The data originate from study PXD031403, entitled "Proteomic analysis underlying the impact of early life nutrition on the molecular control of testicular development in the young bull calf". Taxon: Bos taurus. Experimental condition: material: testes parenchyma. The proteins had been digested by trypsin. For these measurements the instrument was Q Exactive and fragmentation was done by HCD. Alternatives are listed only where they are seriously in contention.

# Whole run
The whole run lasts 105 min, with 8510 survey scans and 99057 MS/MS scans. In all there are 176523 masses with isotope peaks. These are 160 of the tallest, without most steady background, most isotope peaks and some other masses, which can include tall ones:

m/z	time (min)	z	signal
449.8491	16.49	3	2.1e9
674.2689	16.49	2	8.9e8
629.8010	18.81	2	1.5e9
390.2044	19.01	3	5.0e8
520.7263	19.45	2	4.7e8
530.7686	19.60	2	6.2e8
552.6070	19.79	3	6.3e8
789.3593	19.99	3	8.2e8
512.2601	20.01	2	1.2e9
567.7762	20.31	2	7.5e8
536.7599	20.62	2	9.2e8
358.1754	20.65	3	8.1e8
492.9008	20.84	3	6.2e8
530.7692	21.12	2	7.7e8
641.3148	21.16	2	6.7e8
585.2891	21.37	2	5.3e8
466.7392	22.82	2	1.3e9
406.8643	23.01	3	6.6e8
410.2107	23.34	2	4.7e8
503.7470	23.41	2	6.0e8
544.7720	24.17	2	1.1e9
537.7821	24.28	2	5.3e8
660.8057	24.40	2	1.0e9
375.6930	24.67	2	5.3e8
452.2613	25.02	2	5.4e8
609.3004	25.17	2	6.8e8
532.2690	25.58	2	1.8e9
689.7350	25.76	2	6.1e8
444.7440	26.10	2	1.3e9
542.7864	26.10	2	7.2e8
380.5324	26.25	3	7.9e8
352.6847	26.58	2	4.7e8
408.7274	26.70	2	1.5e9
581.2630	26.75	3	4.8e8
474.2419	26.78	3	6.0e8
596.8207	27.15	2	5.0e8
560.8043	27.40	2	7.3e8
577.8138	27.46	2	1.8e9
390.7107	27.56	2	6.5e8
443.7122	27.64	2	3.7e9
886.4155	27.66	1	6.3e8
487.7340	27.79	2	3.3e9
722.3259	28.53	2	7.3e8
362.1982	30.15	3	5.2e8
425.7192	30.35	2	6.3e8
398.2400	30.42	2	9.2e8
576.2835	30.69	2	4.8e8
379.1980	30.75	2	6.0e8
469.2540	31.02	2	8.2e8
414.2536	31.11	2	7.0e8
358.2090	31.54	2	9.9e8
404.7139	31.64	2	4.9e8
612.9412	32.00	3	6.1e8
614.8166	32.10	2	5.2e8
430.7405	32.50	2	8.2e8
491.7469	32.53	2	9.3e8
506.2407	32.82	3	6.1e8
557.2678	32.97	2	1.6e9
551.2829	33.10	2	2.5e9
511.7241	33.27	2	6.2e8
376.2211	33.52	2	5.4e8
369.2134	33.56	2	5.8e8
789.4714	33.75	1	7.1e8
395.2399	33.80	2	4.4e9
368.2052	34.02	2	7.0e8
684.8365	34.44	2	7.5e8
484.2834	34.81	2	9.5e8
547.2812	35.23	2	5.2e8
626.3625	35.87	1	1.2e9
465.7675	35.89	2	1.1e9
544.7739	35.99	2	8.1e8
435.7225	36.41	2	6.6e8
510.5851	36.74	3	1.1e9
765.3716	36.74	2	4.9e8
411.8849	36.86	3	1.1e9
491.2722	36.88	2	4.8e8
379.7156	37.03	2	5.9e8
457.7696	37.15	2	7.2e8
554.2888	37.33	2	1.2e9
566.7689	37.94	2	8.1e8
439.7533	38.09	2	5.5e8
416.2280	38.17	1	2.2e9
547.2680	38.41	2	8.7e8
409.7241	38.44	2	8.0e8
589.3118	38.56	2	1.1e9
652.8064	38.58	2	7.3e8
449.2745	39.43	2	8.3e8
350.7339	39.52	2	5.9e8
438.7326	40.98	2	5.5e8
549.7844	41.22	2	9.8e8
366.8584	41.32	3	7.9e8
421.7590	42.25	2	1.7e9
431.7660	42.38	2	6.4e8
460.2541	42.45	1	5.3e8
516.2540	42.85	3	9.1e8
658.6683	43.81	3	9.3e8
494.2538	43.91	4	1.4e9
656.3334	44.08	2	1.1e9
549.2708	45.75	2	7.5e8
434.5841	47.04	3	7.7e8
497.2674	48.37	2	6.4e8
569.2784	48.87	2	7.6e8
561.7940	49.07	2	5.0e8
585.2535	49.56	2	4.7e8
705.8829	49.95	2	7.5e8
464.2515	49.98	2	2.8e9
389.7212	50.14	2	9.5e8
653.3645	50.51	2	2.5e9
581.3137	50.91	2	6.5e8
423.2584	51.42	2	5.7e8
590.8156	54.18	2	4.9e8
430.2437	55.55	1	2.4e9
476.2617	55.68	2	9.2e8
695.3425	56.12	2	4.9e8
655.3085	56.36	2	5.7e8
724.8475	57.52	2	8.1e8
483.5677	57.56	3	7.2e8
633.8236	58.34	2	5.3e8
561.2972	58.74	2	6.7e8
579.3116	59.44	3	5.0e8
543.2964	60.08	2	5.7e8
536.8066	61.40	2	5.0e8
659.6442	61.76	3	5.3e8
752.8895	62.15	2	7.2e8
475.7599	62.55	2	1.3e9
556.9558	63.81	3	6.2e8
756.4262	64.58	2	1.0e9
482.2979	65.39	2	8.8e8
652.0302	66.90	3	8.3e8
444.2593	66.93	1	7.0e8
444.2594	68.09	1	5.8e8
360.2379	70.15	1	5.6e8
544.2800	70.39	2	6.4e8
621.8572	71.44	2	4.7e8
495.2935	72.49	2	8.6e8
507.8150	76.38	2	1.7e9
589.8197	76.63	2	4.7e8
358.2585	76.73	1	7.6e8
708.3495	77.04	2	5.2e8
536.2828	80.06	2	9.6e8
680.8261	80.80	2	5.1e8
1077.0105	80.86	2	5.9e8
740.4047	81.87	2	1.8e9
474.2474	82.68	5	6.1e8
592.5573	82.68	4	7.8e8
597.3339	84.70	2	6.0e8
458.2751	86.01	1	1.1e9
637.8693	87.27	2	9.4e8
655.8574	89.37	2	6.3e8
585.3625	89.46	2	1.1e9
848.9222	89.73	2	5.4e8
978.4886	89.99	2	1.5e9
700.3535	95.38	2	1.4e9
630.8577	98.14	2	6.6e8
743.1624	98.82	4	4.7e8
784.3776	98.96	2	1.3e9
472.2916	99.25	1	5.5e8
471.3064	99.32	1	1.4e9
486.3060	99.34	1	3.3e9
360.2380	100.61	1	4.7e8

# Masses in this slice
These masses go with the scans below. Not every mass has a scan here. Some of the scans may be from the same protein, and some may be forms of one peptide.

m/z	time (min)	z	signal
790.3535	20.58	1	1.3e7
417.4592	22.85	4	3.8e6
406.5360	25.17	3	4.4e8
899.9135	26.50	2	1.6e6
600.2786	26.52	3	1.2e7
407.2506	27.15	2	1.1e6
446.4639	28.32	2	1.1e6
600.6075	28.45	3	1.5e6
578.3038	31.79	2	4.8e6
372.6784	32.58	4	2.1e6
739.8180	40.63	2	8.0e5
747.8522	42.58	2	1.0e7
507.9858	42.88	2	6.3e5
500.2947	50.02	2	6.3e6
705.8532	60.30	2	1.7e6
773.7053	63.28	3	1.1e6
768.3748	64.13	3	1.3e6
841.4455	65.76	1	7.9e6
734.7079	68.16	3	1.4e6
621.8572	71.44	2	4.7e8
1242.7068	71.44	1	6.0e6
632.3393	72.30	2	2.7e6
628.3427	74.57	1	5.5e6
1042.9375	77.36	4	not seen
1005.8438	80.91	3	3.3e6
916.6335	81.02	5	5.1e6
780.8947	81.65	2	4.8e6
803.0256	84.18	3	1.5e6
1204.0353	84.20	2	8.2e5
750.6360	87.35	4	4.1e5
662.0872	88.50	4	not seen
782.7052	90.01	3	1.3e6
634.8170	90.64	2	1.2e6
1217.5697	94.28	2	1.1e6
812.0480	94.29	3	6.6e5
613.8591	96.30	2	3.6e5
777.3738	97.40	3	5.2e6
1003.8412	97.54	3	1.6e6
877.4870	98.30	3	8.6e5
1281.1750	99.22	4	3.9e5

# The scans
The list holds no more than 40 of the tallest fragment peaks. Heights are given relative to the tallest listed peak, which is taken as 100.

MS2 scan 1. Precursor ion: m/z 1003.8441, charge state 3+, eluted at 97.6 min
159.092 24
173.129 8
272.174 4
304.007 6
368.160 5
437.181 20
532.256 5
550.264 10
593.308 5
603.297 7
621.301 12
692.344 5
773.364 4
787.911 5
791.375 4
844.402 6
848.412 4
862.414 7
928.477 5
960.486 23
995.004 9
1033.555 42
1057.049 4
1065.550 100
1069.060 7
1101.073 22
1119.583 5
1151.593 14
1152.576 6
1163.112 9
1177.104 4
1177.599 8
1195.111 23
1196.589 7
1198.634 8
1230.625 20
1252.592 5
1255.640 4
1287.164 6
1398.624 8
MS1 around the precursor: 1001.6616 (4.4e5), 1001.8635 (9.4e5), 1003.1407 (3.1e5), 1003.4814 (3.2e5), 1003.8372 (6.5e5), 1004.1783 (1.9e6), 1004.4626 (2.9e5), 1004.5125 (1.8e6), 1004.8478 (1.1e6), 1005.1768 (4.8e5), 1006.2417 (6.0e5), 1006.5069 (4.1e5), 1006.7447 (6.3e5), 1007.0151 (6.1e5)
Peptide call: SYWLASTAPLPM[Oxidation]TPLSEDEIRPYISR, probable
Marked peaks: 159.092 Imm-W | 437.181 b3 | 532.256 b4-H2O | 550.264 b4 | 593.308 a5 | 603.297 b5-H2O | 621.301 b5 | 787.911 y13++ | 791.375 b7-H2O | 862.414 b8-H2O | 928.477 y16-CH4SO++ | 960.486 y16++ | 1033.555 y18-CH4SO++ | 1057.049 y18-NH3++ | 1065.550 y18++ | 1101.073 y19++ | 1151.593 y20++ | 1163.112 y21-CH4SO++ | 1195.111 y21++ | 1198.634 y22-CH4SO++ | 1230.625 y22++ | 1287.164 y23++

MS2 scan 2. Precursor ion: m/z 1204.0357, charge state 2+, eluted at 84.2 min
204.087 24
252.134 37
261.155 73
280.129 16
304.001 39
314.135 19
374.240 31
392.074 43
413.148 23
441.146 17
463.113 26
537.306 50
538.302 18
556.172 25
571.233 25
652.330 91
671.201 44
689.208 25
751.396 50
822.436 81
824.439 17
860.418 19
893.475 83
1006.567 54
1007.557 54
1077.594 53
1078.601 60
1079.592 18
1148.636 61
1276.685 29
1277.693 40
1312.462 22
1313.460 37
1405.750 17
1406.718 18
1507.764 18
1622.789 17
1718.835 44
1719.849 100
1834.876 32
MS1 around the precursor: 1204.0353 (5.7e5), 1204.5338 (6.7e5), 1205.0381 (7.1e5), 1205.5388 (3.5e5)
Peptide call: EPAC[Carbamidomethyl]DDPDTEQ[Deamidated]AALAAVDYINK, probable
Marked peaks: 261.155 y2 | 280.129 b3-H2O | 314.135 int(PDT) | 374.240 y3 | 537.306 y4 | 652.330 y5 | 751.396 y6 | 822.436 y7 | 860.418 y16++ | 893.475 y8 | 1006.567 y9 | 1077.594 y10 | 1078.601 y10 isotope | 1148.636 y11 | 1277.693 y12 | 1312.462 b12-H2O | 1313.460 b12-NH3 | 1406.718 y13 | 1507.764 y14 | 1622.789 y15 | 1719.849 y16 | 1834.876 y17

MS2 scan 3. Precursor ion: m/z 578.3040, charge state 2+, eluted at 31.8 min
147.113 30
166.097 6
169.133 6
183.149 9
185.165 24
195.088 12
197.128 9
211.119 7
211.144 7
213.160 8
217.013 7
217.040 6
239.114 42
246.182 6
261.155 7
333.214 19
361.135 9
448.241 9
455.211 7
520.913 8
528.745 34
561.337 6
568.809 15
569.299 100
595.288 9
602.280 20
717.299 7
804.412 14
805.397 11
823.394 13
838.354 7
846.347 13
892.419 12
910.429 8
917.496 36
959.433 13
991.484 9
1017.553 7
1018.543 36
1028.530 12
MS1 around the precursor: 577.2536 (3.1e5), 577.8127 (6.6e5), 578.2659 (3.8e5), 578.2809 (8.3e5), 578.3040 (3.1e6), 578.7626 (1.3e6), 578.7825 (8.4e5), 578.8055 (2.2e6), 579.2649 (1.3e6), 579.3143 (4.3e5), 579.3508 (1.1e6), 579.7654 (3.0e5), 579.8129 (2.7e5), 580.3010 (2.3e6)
Peptide call: HTLN[Deamidated]QIDSVK, likely / HTLNQ[Deamidated]IDSVK, unlikely
Same sequence; the site is what is uncertain.
Marked peaks, taking the likeliest candidate: 147.113 y1 | 211.119 a2 | 239.114 b2 | 246.182 y2 | 333.214 y3 | 448.241 y4 | 569.299 prec-H2O++ | 595.288 b5 | 804.412 y7 | 823.394 b7 | 892.419 b8-H2O | 910.429 b8 | 917.496 y8 | 991.484 b9-H2O | 1018.543 y9

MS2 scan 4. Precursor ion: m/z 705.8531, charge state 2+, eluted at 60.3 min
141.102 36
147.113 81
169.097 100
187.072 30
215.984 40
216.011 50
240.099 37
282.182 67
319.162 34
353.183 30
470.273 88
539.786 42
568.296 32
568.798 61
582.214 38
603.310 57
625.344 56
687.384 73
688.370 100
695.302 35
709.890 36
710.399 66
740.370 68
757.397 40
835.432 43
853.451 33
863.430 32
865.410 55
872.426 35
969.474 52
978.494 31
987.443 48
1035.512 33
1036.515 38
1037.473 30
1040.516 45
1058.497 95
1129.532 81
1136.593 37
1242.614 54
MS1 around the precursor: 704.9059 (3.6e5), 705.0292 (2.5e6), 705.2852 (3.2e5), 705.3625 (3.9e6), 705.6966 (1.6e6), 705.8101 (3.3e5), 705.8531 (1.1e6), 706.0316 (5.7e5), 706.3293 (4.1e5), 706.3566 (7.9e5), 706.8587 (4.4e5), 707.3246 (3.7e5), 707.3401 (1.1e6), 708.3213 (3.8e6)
Peptide call: PALAADDWTPPTR, probable
Marked peaks: 141.102 a2 | 169.097 b2 | 282.182 b3 | 470.273 y4 | 740.370 y6-NH3 | 757.397 y6 | 872.426 y7 | 987.443 y8 | 1058.497 y9 | 1129.532 y10 | 1242.614 y11

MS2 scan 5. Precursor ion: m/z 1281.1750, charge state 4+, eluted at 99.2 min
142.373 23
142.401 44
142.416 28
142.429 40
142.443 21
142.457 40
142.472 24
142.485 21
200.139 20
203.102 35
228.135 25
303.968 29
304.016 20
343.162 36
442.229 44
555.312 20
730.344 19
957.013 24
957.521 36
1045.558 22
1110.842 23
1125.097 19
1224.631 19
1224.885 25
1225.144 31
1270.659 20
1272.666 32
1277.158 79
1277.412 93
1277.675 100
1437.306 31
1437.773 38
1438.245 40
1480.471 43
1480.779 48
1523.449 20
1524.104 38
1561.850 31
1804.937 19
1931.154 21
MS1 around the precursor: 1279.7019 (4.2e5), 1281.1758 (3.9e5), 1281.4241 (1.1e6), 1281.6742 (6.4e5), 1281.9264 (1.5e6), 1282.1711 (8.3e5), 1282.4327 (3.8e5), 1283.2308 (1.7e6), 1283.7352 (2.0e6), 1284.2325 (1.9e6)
Peptide call: no confident match

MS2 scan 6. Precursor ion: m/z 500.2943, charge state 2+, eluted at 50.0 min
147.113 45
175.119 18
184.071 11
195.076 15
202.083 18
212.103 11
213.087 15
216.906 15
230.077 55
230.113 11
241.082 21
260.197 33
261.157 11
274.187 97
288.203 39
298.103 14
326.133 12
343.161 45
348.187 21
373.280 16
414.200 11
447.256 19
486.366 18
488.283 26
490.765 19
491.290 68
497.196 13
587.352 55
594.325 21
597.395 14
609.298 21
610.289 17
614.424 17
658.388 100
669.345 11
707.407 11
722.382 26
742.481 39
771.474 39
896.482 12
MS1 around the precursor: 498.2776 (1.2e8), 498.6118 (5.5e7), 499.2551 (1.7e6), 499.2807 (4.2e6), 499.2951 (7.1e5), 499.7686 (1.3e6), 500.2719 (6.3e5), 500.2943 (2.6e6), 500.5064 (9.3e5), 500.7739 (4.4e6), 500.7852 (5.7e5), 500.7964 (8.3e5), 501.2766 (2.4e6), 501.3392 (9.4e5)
Peptide call: QEGAQLLLK, confident
Marked peaks: 147.113 y1 | 230.113 a2 | 241.082 b2-NH3 | 260.197 y2 | 298.103 b3-NH3 | 373.280 y3 | 486.366 y4 | 491.290 prec-H2O++ | 497.196 b5-NH3 | 597.395 y5-NH3 | 609.298 b6-H2O | 610.289 b6-NH3 | 614.424 y5 | 722.382 b7-H2O | 742.481 y7
Looks chimeric with: NDLAVVDVR (2+, m/z 500.77): 175.119 y1 | 230.077 b2 | 274.187 y2 | 343.161 b3 | 414.200 b4 | 488.283 y4 | 587.352 y5 | 658.388 y6 | 771.474 y7

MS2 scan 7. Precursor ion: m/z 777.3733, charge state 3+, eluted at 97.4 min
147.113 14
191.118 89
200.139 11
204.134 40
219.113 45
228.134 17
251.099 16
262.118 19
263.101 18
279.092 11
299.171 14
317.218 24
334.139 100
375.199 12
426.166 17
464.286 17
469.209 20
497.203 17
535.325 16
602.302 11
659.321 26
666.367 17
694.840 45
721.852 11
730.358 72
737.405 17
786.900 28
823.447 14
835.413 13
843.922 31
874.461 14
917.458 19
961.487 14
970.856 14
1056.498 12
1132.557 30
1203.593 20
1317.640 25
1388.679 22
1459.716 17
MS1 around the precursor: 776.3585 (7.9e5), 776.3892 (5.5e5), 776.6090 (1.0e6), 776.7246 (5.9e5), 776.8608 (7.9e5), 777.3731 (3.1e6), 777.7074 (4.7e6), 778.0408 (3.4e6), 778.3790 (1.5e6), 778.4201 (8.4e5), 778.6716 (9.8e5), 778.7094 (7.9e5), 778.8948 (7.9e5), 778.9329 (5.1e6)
Peptide call: AFDYFNLAANAGNSHAMAFLGK, confident
Marked peaks: 147.113 y1 | 191.118 a2 | 200.139 int(NL-CO) | 204.134 y2 | 219.113 b2 | 228.134 int(NL) | 262.118 int(FN) | 263.101 int(FD) | 299.171 int(NLA) | 317.218 y3 | 334.139 b3 | 375.199 int(FNL) | 426.166 int(FDY) | 464.286 y4 | 469.209 a4 | 497.203 b4 | 535.325 y5 | 602.302 y12++ | 659.321 y13++ | 666.367 y6 | 694.840 y14++ | 721.852 y15-NH3++ | 730.358 y15++ | 737.405 y7 | 786.900 y16++ | 835.413 y17-NH3++ | 843.922 y17++ | 874.461 y8 | 917.458 y18++ | 961.487 y9 | 1056.498 y20++ | 1132.557 y11 | 1203.593 y12 | 1317.640 y13 | 1388.679 y14 | 1459.716 y15

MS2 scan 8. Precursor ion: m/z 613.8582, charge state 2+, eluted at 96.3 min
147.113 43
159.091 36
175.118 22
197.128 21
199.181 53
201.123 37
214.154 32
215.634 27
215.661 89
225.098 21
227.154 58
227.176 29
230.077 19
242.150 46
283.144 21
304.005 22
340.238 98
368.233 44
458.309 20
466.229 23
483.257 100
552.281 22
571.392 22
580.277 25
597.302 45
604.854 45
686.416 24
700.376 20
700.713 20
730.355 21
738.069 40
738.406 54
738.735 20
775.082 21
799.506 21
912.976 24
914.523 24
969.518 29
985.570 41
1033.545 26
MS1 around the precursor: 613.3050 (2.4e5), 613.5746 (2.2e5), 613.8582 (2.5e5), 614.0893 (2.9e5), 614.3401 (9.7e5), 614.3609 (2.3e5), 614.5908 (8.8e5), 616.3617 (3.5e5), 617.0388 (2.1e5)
Peptide call: QLADLDLLGIR, confident
Marked peaks: 175.118 y1 | 214.154 a2 | 242.150 b2 | 458.309 y4 | 571.392 y5 | 604.854 prec-H2O++ | 686.416 y6 | 799.506 y7 | 914.523 y8 | 985.570 y9

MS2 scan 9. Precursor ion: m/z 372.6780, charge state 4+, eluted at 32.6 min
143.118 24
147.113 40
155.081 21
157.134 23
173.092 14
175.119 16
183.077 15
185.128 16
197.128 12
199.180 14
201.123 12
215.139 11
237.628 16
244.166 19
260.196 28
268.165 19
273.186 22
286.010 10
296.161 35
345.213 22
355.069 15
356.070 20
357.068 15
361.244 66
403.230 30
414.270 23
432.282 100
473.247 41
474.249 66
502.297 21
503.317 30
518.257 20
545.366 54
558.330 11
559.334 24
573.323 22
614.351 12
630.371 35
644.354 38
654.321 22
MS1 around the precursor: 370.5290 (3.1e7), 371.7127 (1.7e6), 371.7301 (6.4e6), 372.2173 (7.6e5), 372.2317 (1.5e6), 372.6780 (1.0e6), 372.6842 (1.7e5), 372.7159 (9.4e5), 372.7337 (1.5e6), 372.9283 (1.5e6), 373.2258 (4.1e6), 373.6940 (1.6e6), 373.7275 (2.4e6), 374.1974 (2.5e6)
Peptide call: LYDSAFHPDTGHK, possible
Marked peaks: 147.113 y1 | 654.321 y6

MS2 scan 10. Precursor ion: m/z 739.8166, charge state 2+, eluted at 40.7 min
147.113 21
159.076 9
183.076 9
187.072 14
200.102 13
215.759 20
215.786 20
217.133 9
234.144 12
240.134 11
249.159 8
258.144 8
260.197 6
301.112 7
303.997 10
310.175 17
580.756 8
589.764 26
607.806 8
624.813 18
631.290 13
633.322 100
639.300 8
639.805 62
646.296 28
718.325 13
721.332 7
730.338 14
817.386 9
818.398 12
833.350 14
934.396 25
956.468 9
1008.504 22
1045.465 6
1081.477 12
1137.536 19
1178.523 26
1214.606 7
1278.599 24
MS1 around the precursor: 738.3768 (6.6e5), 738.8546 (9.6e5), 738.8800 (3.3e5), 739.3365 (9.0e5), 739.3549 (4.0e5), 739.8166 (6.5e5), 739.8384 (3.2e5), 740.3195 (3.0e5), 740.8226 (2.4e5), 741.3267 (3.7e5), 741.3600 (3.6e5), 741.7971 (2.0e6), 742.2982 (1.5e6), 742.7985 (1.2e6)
Peptide call: GENPFTDSPEEEK, confident
Marked peaks: 147.113 y1 | 159.076 a2 | 187.072 b2 | 258.144 y2-H2O | 301.112 b3 | 580.756 y10-H2O++ | 589.764 y10++ | 631.290 y5 | 718.325 y6 | 833.350 y7 | 934.396 y8 | 1081.477 y9 | 1178.523 y10

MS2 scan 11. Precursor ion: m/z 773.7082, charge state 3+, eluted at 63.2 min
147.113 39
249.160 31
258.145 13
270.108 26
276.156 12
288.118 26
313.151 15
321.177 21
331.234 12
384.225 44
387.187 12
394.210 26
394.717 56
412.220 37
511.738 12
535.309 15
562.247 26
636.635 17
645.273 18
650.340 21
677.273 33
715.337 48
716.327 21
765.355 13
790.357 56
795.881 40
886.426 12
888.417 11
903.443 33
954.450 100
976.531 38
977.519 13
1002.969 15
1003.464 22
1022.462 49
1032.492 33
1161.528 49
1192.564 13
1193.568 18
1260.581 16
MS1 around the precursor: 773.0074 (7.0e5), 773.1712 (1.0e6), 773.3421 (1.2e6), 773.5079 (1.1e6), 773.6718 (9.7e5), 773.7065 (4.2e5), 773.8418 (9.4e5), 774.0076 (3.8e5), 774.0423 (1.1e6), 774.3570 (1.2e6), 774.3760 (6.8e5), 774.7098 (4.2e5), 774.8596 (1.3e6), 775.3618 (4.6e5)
Peptide call: GPTGVP[Oxidation]GFP[Oxidation]GLDGIP[Oxidation]GHP[Oxidation]GP[Oxidation]P[Oxidation]GSR, possible
Marked peaks: 258.145 int(TGV) | 313.151 b4 | 384.225 a5 | 394.210 b5-H2O | 412.220 b5 | 511.738 y10++ | 715.337 y7 | 795.881 y16++ | 954.450 y19++ | 1022.462 y10 | 1032.492 y21++ | 1192.564 y12 | 1193.568 y12 isotope

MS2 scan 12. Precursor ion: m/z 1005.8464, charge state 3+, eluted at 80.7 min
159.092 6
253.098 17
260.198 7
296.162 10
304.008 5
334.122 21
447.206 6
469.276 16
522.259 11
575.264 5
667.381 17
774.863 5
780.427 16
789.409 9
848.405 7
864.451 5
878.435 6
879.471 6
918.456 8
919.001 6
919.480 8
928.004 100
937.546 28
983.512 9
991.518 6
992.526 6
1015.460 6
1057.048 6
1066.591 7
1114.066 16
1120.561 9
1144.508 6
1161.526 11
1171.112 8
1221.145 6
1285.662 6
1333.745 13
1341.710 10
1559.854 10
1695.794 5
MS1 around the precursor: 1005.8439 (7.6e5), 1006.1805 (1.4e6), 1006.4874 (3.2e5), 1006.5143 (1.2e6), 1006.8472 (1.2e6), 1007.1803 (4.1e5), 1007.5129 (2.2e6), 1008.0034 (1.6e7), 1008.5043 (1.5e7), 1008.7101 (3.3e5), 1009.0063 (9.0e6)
Peptide call: WM[Oxidation]LQTLNEEPPTPEPAVEPPRTPELK, confident
Marked peaks: 159.092 Imm-W | 260.198 y2 | 296.162 int(PPT) | 334.122 b2 | 447.206 b3 | 469.276 y8++ | 522.259 int(PPTPE) | 575.264 b4 | 667.381 y12++ | 780.427 y14++ | 789.409 b6 | 879.471 y16++ | 919.001 y17-H2O++ | 919.480 y17-NH3++ | 928.004 y17++ | 937.546 y8 | 983.512 y18-H2O++ | 992.526 y18++ | 1015.460 b8-NH3 | 1057.048 y19++ | 1066.591 y9 | 1114.066 y20++ | 1144.508 b9-NH3 | 1161.526 b9 | 1221.145 y22++ | 1333.745 y12 | 1341.710 y24++ | 1559.854 y14

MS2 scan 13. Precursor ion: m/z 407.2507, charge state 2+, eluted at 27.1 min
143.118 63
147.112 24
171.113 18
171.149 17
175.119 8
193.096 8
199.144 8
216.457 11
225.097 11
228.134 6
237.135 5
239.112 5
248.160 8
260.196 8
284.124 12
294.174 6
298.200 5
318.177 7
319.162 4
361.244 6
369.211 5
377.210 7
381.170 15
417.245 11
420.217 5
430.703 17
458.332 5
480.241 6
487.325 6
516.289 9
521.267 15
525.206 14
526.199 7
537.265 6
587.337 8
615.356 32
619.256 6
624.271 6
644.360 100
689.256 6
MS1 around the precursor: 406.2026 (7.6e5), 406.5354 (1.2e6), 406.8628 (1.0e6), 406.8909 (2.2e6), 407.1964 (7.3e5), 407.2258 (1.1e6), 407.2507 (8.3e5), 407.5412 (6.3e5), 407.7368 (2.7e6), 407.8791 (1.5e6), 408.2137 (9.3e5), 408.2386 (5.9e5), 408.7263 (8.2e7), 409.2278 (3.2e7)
Peptide call: VVVNVQR, probable
Marked peaks: 171.149 a2 | 175.119 y1 | 199.144 b2 | 516.289 y4 | 615.356 y5
Looks chimeric with: AVGPEITK (2+, m/z 407.74): 147.112 y1 | 171.113 b2 | 228.134 b3 | 248.160 y2 | 361.244 y3 | 587.337 y5 | 644.360 y6

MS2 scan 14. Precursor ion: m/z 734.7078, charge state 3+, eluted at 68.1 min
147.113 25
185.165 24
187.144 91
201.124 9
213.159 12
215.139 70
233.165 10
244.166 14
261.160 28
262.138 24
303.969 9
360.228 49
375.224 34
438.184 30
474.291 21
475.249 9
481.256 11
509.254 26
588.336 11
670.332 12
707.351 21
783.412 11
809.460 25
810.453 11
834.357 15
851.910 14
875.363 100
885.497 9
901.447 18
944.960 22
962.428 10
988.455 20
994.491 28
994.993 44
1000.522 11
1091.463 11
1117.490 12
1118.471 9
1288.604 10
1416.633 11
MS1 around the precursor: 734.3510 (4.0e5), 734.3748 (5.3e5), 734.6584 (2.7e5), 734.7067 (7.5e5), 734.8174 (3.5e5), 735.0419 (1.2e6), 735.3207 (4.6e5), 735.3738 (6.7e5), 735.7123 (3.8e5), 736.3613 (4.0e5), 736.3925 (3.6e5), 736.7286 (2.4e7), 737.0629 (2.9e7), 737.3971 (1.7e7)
Peptide call: TLVSVTK[Carbamidomethyl]EGLELPEDEEEK, likely
Marked peaks: 147.113 y1 | 185.165 int(LV-CO) | 187.144 a2 | 201.124 int(VT) | 213.159 int(LV) | 215.139 b2 | 438.184 y7++ | 851.910 y14++ | 875.363 y7 | 901.447 y15++ | 944.960 y16++ | 988.455 y8 | 994.491 y17++ | 994.993 y17++ isotope | 1117.490 y9 | 1416.633 y12

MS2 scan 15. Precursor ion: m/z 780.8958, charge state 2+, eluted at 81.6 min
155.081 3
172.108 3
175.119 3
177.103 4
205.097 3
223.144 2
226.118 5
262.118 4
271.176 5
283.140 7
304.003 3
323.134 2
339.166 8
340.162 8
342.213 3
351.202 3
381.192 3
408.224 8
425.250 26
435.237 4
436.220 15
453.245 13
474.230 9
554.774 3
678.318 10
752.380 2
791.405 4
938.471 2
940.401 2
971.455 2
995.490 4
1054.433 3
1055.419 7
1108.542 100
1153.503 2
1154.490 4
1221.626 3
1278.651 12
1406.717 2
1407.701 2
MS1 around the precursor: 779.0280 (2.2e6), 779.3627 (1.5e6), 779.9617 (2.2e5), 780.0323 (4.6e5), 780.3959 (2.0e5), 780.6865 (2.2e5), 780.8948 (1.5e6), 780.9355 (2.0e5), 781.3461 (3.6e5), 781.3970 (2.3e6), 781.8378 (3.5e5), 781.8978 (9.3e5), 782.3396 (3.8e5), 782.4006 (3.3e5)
Peptide call: GPQGLP[Oxidation]GFLGFP[Oxidation]GER, likely
Marked peaks: 155.081 b2 | 175.119 y1 | 177.103 int(GF-CO) | 205.097 int(GF) | 226.118 int(PQ) | 283.140 b3 | 323.134 b4-NH3 | 340.162 b4 | 425.250 a5 | 435.237 b5-H2O | 436.220 b5-NH3 | 453.245 b5 | 474.230 y4 | 554.774 y10++ | 678.318 y6 | 752.380 y14++ | 791.405 y7 | 938.471 y8 | 995.490 y9 | 1108.542 y10 | 1221.626 y11 | 1278.651 y12 | 1406.717 y13

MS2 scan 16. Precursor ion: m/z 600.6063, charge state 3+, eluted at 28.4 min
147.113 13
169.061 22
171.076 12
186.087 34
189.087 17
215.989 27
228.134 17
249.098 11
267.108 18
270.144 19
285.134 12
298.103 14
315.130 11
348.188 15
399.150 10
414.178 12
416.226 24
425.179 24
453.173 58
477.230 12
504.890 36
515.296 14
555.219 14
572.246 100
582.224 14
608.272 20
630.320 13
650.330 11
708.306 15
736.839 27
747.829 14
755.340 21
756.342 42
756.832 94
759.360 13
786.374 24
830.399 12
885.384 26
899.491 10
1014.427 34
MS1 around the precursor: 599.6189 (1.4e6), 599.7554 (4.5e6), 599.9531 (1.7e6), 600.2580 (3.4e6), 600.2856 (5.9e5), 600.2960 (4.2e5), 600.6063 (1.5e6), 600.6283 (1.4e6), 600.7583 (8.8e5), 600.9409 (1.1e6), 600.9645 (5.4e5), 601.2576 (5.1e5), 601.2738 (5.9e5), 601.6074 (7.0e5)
Peptide call: TSVPSDESVEN[Deamidated]HSPASR, possible
Marked peaks: 171.076 b2-H2O | 189.087 b2 | 270.144 b3-H2O | 504.890 y14+++ | 708.306 y13++ | 747.829 y14-H2O++ | 756.832 y14++

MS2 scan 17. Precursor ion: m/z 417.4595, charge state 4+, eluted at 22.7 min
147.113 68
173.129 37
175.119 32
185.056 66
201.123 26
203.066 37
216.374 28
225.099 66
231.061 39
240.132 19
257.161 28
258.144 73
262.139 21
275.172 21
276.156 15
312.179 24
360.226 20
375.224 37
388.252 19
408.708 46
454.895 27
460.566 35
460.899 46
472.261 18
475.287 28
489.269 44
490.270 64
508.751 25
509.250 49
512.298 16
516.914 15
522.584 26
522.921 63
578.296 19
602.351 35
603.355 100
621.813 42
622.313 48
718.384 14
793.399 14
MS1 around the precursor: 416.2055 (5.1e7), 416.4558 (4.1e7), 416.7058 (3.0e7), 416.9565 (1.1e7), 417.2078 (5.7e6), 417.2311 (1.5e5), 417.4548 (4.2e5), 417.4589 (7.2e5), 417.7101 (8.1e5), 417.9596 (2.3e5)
Peptide call: VGEHSGSRDLDSLHR picked at isotope +2, confident
Marked peaks: 175.119 y1 | 258.144 a3 | 312.179 y2 | 460.566 y12+++ | 460.899 y12+++ isotope | 512.298 y4 | 522.584 y14+++ | 522.921 y14+++ isotope | 578.296 y10++ | 621.813 y11++ | 622.313 y11++ isotope

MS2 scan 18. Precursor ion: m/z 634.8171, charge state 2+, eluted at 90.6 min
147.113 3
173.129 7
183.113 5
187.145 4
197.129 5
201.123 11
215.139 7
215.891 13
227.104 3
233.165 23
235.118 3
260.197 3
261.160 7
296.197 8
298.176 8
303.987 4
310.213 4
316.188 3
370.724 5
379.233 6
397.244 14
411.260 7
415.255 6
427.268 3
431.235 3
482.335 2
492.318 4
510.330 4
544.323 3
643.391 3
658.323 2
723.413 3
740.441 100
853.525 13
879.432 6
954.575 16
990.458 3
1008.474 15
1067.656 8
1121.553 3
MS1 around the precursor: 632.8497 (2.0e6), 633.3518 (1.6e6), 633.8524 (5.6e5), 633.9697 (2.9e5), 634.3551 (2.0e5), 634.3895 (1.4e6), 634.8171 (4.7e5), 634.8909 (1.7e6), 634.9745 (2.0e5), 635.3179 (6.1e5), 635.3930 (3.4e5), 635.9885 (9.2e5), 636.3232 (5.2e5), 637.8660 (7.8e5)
Peptide call: FLEDEMMLLK, confident
Marked peaks: 147.113 y1 | 233.165 a2 | 260.197 y2 | 261.160 b2 | 879.432 y7 | 990.458 y8-H2O | 1008.474 y8 | 1121.553 y9

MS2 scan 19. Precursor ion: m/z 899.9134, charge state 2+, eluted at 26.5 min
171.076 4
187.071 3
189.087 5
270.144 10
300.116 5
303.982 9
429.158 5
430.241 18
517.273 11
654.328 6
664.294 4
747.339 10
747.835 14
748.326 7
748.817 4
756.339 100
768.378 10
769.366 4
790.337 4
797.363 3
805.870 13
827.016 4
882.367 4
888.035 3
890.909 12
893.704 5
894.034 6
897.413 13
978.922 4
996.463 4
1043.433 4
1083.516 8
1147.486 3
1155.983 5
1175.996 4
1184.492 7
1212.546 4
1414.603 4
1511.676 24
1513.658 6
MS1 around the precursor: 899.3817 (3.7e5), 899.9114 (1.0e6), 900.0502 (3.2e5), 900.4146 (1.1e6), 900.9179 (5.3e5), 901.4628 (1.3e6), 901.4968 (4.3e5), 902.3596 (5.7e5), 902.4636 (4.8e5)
Peptide call: TSVPSDESVENHSPASR, confident
Marked peaks: 171.076 b2-H2O | 189.087 b2 | 270.144 b3-H2O | 300.116 int(PSD) | 429.158 int(PSDE) | 430.241 y4 | 517.273 y5 | 654.328 y6 | 664.294 y12++ | 747.339 y14-H2O++ | 747.835 y14-NH3++ | 756.339 y14++ | 768.378 y7 | 797.363 y15-NH3++ | 805.870 y15++ | 890.909 prec-H2O++ | 897.413 y8 | 1083.516 y10 | 1212.546 y11 | 1414.603 y13 | 1511.676 y14

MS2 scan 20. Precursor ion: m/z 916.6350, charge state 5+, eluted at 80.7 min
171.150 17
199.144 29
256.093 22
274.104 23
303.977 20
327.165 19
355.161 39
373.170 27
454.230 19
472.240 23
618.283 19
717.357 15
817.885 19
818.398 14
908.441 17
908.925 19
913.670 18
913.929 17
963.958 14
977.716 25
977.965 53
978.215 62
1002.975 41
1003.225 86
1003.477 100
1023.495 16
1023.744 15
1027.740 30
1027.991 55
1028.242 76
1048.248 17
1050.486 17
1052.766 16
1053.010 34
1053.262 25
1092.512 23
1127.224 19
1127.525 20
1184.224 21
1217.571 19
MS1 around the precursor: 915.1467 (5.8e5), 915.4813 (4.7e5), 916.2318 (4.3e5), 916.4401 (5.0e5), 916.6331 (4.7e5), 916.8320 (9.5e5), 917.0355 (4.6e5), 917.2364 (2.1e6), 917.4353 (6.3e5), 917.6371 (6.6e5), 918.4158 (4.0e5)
Peptide call: no reliable match

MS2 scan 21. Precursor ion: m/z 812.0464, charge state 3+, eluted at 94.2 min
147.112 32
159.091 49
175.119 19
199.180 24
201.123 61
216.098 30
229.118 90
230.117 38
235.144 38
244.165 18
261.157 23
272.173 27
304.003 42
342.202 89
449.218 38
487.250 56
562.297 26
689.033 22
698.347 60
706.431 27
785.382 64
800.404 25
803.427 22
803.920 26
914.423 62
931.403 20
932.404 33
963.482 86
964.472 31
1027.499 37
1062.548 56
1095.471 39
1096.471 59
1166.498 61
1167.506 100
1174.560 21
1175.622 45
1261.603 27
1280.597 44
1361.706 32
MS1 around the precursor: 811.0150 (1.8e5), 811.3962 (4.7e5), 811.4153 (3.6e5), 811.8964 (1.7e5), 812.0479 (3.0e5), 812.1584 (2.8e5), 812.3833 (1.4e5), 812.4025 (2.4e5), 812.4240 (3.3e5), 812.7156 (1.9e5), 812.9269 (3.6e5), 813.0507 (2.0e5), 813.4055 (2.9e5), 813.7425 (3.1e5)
Peptide call: SQEGESIAEEISFLESPNPENK, confident
Marked peaks: 147.112 y1 | 216.098 b2 | 261.157 y2 | 487.250 y4 | 698.347 y6 | 785.382 y7 | 914.423 y8 | 931.403 b9 | 1027.499 y9 | 1174.560 y10 | 1261.603 y11
Looks chimeric with: YVWLVYEQEGPLK (2+, m/z 812.43): 449.218 b3 | 963.482 y8 | 1062.548 y9 | 1175.622 y10 | 1361.706 y11

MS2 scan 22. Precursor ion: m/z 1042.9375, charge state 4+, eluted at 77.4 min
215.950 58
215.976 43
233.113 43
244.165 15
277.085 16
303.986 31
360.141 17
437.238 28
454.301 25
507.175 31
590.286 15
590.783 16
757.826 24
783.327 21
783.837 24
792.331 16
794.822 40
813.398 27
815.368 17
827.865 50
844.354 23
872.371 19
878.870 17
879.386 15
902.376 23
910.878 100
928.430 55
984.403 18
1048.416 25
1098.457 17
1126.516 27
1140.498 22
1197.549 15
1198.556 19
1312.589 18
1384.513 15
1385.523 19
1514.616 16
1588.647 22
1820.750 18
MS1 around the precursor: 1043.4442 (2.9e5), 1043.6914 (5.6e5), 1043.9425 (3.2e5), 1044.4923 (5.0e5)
Peptide call: LGLGIDEDDPTADDSSAAVTEEM[Oxidation]PPLEGDDDTSRM[Oxidation]EEVD, probable
Marked peaks: 233.113 y2 | 360.141 int(TEE) | 437.238 int(PPLE) | 454.301 b5 | 507.175 int(TEEM[Oxidation]) | 813.398 b8 | 902.376 y16-NH3++ | 910.878 y16++ | 928.430 b9 | 984.403 y17++ | 1126.516 b11 | 1197.549 b12 | 1198.556 b12 isotope | 1312.589 b13 | 1384.513 y12 | 1385.523 y12 isotope | 1820.750 y16

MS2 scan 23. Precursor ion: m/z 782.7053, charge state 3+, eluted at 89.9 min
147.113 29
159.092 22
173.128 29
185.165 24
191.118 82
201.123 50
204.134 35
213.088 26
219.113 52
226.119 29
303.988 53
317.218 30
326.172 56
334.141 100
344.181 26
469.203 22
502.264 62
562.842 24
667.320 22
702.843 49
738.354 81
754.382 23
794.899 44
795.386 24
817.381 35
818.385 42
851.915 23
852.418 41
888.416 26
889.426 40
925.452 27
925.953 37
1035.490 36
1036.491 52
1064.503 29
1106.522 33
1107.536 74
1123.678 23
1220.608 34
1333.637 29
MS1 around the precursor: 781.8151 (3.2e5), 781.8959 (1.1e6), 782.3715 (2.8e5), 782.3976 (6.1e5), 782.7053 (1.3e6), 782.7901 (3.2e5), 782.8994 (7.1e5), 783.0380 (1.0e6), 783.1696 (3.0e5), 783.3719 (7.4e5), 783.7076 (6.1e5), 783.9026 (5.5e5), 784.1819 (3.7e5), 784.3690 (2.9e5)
Relative to scan 7, the neutral mass is about 16.00 Da heavier. Shared peaks include scan 7's b2, b3, y1, y2 and y3. Shifted by that mass, divided by the ion's charge: scan 7's y13 to 1333.637, y13++ to 667.320, y14++ to 702.843, y15++ to 738.354, y16++ to 794.899.
Peptide call: AFDYFNLAANAGNSHAM[Oxidation]AFLGK, confident
Marked peaks: 147.113 y1 | 191.118 a2 | 204.134 y2 | 219.113 b2 | 317.218 y3 | 334.141 b3 | 667.320 y13++ | 702.843 y14++ | 738.354 y15++ | 794.899 y16++ | 851.915 y17++ | 852.418 y17++ isotope | 925.452 y18++ | 925.953 y18++ isotope | 1064.503 y20++ | 1333.637 y13
Looks chimeric with: ETIIAFAWEPNGSK (2+, m/z 781.90): 344.181 b3 | 502.264 y5 | 817.381 y7 | 888.416 y8 | 1035.490 y9 | 1106.522 y10

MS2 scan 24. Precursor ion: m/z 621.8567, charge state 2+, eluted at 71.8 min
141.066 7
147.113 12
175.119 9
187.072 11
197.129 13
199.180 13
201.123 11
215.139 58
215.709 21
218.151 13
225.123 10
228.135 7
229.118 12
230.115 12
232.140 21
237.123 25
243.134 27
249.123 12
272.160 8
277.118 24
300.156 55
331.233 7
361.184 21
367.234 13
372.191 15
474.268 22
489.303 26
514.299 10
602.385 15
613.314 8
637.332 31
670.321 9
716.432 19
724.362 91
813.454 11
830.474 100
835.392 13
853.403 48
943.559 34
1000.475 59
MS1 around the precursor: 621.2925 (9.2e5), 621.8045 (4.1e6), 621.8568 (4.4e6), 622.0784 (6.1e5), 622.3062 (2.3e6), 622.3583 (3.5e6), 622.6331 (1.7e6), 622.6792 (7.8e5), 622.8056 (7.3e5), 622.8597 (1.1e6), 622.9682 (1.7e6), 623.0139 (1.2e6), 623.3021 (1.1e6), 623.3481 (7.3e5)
Peptide call: ADLINNLGTIAK, confident
Marked peaks: 147.113 y1 | 187.072 b2 | 201.123 y2-NH3 | 218.151 y2 | 272.160 a3 | 300.156 b3 | 331.233 y3 | 489.303 y5 | 602.385 y6 | 716.432 y7 | 813.454 y8-NH3 | 830.474 y8 | 943.559 y9
Looks chimeric with: ELFESYIEGR (2+, m/z 621.80): 175.119 y1 | 232.140 y2 | 243.134 b2 | 361.184 y3 | 474.268 y4 | 637.332 y5 | 724.362 y6 | 853.403 y7 | 1000.475 y8

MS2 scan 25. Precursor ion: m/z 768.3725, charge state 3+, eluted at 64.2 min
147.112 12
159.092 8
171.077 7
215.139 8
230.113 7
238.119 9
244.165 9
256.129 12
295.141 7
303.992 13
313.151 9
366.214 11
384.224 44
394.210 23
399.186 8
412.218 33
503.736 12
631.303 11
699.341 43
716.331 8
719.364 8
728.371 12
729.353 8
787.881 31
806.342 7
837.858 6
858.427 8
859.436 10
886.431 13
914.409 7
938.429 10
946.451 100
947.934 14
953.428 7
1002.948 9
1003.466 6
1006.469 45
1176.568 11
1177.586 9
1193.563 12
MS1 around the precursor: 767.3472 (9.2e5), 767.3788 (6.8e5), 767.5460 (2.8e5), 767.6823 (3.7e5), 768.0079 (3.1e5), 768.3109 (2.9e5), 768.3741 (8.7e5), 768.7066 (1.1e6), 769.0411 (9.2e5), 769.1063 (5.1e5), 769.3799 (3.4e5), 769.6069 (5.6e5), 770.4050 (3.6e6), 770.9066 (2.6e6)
Peptide call: GPTGVP[Oxidation]GFP[Oxidation]GLDGIP[Oxidation]GHP[Oxidation]GPP[Oxidation]GSR, unlikely
Marked peaks: 171.077 int(P[Oxidation]G) | 238.119 b3-H2O | 256.129 b3 | 295.141 b4-H2O | 313.151 b4 | 384.224 a5 | 394.210 b5-H2O | 399.186 int(P[Oxidation]GLD) | 412.218 b5 | 503.736 y10++ | 699.341 y7 | 729.353 b8 | 787.881 y16++ | 946.451 y19++ | 1006.469 y10 | 1176.568 y12

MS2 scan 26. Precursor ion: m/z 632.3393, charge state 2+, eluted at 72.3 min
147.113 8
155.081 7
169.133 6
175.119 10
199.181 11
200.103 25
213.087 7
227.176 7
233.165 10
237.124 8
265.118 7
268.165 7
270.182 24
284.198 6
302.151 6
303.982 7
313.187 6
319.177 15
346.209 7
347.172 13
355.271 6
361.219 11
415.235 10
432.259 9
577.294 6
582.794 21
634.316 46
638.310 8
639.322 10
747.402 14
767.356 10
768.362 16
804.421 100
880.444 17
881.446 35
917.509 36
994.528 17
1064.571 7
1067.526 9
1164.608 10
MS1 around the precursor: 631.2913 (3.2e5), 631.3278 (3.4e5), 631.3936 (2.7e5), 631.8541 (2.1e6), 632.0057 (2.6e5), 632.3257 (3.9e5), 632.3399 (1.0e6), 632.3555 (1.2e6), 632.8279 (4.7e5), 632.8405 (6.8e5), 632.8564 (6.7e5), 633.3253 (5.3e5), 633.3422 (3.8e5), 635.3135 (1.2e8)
Peptide call: GAAFLGLGTDSVR, confident
Marked peaks: 175.119 y1 | 200.103 b3 | 284.198 int(LGL) | 319.177 a4 | 347.172 b4 | 361.219 y3 | 577.294 y5 | 634.316 y6 | 747.402 y7 | 804.421 y8 | 917.509 y9 | 1064.571 y10
Looks chimeric with: VGLLLEYEAQK (2+, m/z 631.85): 147.113 y1 | 270.182 b3 | 346.209 y3 | 638.310 y5 | 767.356 y6 | 880.444 y7

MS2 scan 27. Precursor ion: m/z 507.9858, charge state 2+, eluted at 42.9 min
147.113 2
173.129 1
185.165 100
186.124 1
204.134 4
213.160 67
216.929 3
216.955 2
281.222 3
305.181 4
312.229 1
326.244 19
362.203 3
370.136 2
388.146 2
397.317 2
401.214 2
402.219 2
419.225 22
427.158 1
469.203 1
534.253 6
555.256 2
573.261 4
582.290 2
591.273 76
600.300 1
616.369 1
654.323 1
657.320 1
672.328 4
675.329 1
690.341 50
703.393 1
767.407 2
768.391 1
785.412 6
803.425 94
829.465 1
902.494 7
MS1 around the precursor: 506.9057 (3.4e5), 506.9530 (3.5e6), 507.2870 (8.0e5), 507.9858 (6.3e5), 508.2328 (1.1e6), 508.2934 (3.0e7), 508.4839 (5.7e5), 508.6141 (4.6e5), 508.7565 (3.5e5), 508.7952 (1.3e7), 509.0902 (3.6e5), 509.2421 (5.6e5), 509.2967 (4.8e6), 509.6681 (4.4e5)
Peptide call: unknown

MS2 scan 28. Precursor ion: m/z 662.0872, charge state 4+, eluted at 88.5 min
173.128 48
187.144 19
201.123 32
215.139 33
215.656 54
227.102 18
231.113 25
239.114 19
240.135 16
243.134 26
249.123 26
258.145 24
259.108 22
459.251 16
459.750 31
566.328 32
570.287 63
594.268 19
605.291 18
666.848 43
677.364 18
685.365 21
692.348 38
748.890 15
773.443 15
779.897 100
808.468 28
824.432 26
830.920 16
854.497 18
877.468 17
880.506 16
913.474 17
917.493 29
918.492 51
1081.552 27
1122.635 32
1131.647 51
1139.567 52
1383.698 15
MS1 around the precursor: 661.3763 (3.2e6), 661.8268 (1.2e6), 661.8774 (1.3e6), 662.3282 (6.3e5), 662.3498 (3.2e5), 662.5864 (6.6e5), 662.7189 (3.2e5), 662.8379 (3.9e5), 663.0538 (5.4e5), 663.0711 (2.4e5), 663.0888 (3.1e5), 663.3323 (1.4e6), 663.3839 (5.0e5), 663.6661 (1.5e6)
Peptide call: unassigned

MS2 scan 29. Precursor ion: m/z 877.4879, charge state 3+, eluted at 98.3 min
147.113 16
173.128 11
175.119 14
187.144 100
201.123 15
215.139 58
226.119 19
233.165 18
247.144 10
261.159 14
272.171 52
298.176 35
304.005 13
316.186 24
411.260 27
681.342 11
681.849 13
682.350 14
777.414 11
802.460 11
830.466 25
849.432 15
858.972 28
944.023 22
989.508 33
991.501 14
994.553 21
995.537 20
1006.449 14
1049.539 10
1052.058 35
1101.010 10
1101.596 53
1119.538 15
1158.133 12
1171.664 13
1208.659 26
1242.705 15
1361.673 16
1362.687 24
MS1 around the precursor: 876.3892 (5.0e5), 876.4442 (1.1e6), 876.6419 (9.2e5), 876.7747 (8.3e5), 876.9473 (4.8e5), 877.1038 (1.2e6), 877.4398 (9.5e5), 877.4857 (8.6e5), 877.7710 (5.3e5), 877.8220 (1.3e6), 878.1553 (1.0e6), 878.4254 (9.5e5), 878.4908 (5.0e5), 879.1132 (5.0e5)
Peptide call: TLTIVDTGIGMTK[Carbamidomethyl]ADLINNLGTIAK, possible
Marked peaks: 147.113 y1 | 187.144 a2 | 201.123 y2-NH3 | 215.139 b2 | 298.176 b3-H2O | 316.186 b3 | 411.260 b4-H2O | 830.466 y8 | 858.972 y16++ | 944.023 y18++ | 994.553 y19++ | 1052.058 y20++ | 1101.596 y21++ | 1158.133 y22++ | 1171.664 y11 | 1208.659 y23++ | 1242.705 y12

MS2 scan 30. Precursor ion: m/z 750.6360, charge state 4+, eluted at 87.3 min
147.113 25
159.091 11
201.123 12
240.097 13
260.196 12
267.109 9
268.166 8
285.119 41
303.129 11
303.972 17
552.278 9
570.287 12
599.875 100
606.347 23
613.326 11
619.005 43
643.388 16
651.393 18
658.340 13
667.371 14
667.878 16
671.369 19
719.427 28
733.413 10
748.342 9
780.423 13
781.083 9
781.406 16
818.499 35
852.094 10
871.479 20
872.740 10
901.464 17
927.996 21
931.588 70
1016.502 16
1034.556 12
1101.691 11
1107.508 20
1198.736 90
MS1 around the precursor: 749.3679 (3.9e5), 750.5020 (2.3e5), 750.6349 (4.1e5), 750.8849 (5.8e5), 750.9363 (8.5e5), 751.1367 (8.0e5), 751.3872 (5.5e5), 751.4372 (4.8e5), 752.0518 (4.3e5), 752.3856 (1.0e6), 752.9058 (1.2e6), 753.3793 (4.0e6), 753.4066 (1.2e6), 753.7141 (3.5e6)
Relative to scan 12, the neutral mass is about 16.00 Da lighter. Shared peaks include that scan's y2, y12++, y14++ and y17++.
Peptide call: WMLQTLNEEPPTPEPAVEPPRTPELK, possible
Marked peaks: 147.113 y1 | 159.091 Imm-W | 260.196 y2 | 619.005 y17+++ | 667.371 y12++ | 667.878 y12++ isotope | 780.423 y14++ | 927.996 y17++ | 1016.502 b8

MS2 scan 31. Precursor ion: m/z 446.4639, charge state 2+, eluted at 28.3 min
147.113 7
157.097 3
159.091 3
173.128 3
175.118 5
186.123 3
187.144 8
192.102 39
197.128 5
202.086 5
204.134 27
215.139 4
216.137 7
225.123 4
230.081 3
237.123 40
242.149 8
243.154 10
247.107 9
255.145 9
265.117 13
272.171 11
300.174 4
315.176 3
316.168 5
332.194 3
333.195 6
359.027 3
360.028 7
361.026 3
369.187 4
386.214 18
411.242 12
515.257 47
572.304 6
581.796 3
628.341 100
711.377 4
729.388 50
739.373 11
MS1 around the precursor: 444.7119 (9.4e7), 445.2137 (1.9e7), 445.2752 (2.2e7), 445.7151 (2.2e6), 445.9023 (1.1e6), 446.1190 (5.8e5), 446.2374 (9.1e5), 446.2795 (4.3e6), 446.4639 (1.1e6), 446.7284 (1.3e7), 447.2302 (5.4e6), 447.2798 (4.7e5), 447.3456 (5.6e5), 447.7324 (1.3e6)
Peptide call: unassigned

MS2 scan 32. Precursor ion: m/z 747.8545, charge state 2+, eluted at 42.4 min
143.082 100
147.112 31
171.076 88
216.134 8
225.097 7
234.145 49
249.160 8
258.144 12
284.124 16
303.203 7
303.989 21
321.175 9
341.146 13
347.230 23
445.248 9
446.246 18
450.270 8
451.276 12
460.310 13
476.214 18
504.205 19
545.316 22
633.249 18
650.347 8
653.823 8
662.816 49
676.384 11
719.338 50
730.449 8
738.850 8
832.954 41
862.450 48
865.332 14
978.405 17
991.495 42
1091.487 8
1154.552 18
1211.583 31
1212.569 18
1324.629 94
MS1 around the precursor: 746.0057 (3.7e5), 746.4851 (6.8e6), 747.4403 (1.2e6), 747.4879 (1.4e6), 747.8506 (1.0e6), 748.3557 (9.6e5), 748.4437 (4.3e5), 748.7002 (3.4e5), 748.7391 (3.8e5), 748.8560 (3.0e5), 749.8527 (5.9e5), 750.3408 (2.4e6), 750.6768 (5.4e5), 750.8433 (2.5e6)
Peptide call: GP[Oxidation]P[Oxidation]GYEGETDIISK, probable
Marked peaks: 143.082 a2 | 147.112 y1 | 171.076 b2 | 216.134 y2-H2O | 234.145 y2 | 284.124 b3 | 341.146 b4 | 347.230 y3 | 460.310 y4 | 476.214 a5 | 504.205 b5 | 633.249 b6 | 662.816 y12++ | 676.384 y6 | 719.338 y13++ | 738.850 prec-H2O++ | 862.450 y8 | 991.495 y9 | 1154.552 y10 | 1211.583 y11 | 1324.629 y12

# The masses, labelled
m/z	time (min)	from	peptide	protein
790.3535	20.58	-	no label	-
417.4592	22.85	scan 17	VGEHSGSRDLDSLHR picked at isotope +2	TXNDC5
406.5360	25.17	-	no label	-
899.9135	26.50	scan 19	TSVPSDESVENHSPASR	SEL1L
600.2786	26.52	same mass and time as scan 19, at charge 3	TSVPSDESVENHSPASR	SEL1L
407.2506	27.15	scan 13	VVVNVQR	RASA4B
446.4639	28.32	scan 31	no label	-
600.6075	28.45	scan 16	TSVPSDESVEN[Deamidated]HSPASR (only a guess)	SEL1L, if the peptide is right
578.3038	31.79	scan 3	HTLN[Deamidated]QIDSVK (site uncertain)	AHSG
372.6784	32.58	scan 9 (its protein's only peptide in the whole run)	LYDSAFHPDTGHK (uncertain)	SFXN2, if the peptide is right (rests on one peptide)
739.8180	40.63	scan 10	GENPFTDSPEEEK	AKAP8L
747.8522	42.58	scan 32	GP[Oxidation]P[Oxidation]GYEGETDIISK	COL4A4
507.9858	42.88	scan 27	no label	-
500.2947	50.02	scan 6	QEGAQLLLK	Ferritin (A0ABI0NQL6)
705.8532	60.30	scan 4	PALAADDWTPPTR	-
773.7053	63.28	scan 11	GPTGVP[Oxidation]GFP[Oxidation]GLDGIP[Oxidation]GHP[Oxidation]GP[Oxidation]P[Oxidation]GSR (only a guess)	COL4A4, if the peptide is right
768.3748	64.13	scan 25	GPTGVP[Oxidation]GFP[Oxidation]GLDGIP[Oxidation]GHP[Oxidation]GPP[Oxidation]GSR (only a guess)	COL4A4, if the peptide is right
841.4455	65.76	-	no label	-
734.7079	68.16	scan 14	TLVSVTK[Carbamidomethyl]EGLELPEDEEEK (uncertain)	HSP90AA1, if the peptide is right
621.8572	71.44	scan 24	ADLINNLGTIAK	HSP90AA1
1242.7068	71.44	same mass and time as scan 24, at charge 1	ADLINNLGTIAK	HSP90AA1
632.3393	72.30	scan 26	GAAFLGLGTDSVR	CSAD
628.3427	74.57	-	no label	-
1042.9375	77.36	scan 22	LGLGIDEDDPTADDSSAAVTEEM[Oxidation]PPLEGDDDTSRM[Oxidation]EEVD	HSP90AA1
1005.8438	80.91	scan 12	WM[Oxidation]LQTLNEEPPTPEPAVEPPRTPELK	TXNDC5
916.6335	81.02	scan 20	no label	-
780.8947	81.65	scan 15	GPQGLP[Oxidation]GFLGFP[Oxidation]GER (uncertain)	COL4A4, if the peptide is right
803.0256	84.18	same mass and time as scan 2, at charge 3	EPAC[Carbamidomethyl]DDPDTEQ[Deamidated]AALAAVDYINK	AHSG
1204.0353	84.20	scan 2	EPAC[Carbamidomethyl]DDPDTEQ[Deamidated]AALAAVDYINK	AHSG
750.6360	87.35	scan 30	WMLQTLNEEPPTPEPAVEPPRTPELK (uncertain)	TXNDC5, if the peptide is right
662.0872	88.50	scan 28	no label	-
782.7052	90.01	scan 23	AFDYFNLAANAGNSHAM[Oxidation]AFLGK	SEL1L
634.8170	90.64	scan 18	FLEDEMMLLK	Ferritin (A0ABI0NQL6)
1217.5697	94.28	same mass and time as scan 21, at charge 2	SQEGESIAEEISFLESPNPENK	SEL1L
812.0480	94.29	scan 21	SQEGESIAEEISFLESPNPENK	SEL1L
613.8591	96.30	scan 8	QLADLDLLGIR	Uncharacterized protein CXorf49 homolog (A5PKC7)
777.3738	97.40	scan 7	AFDYFNLAANAGNSHAMAFLGK	SEL1L
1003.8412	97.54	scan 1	SYWLASTAPLPM[Oxidation]TPLSEDEIRPYISR	COL4A4
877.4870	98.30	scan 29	TLTIVDTGIGMTK[Carbamidomethyl]ADLINNLGTIAK (only a guess)	HSP90AA1, if the peptide is right
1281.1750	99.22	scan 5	no label	-

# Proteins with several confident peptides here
- Scans 1 and 32: 2 peptides of Collagen type IV alpha 4 chain (COL4A4, A0AAA9SRR2). These scans cover residues 952-965 and 1539-1564 of its 1689 residues. Scans 11, 15 and 25 may belong here too.
- Scans 2 and 3: 2 peptides of Alpha-2-HS-glycoprotein (AHSG, P12763). These scans cover residues 29-50 and 58-67 of its 359 residues.
- Scans 6 and 18: 2 peptides of Ferritin (LOC107132075, A0ABI0NQL6). These scans cover residues 117-125 and 191-200 of its 236 residues.
- Scans 7, 19, 21 and 23: 3 peptides of Protein sel-1 homolog 1 (SEL1L, F1MGJ5). These scans cover residues 37-53, 81-102 and 397-418 of its 794 residues. Scan 16 may belong here too.
- Scans 12 and 17: 2 peptides of Thioredoxin domain-containing protein 5 (TXNDC5, A0A3Q1LUG9). These scans cover residues 168-193 and 413-427 of its 437 residues. Scan 30 may belong here too.
- Scans 22 and 24: 2 peptides of Heat shock protein HSP 90-alpha (HSP90AA1, Q76LV2). These scans cover residues 101-112 and 695-733 of its 733 residues. Scans 14 and 29 may belong here too.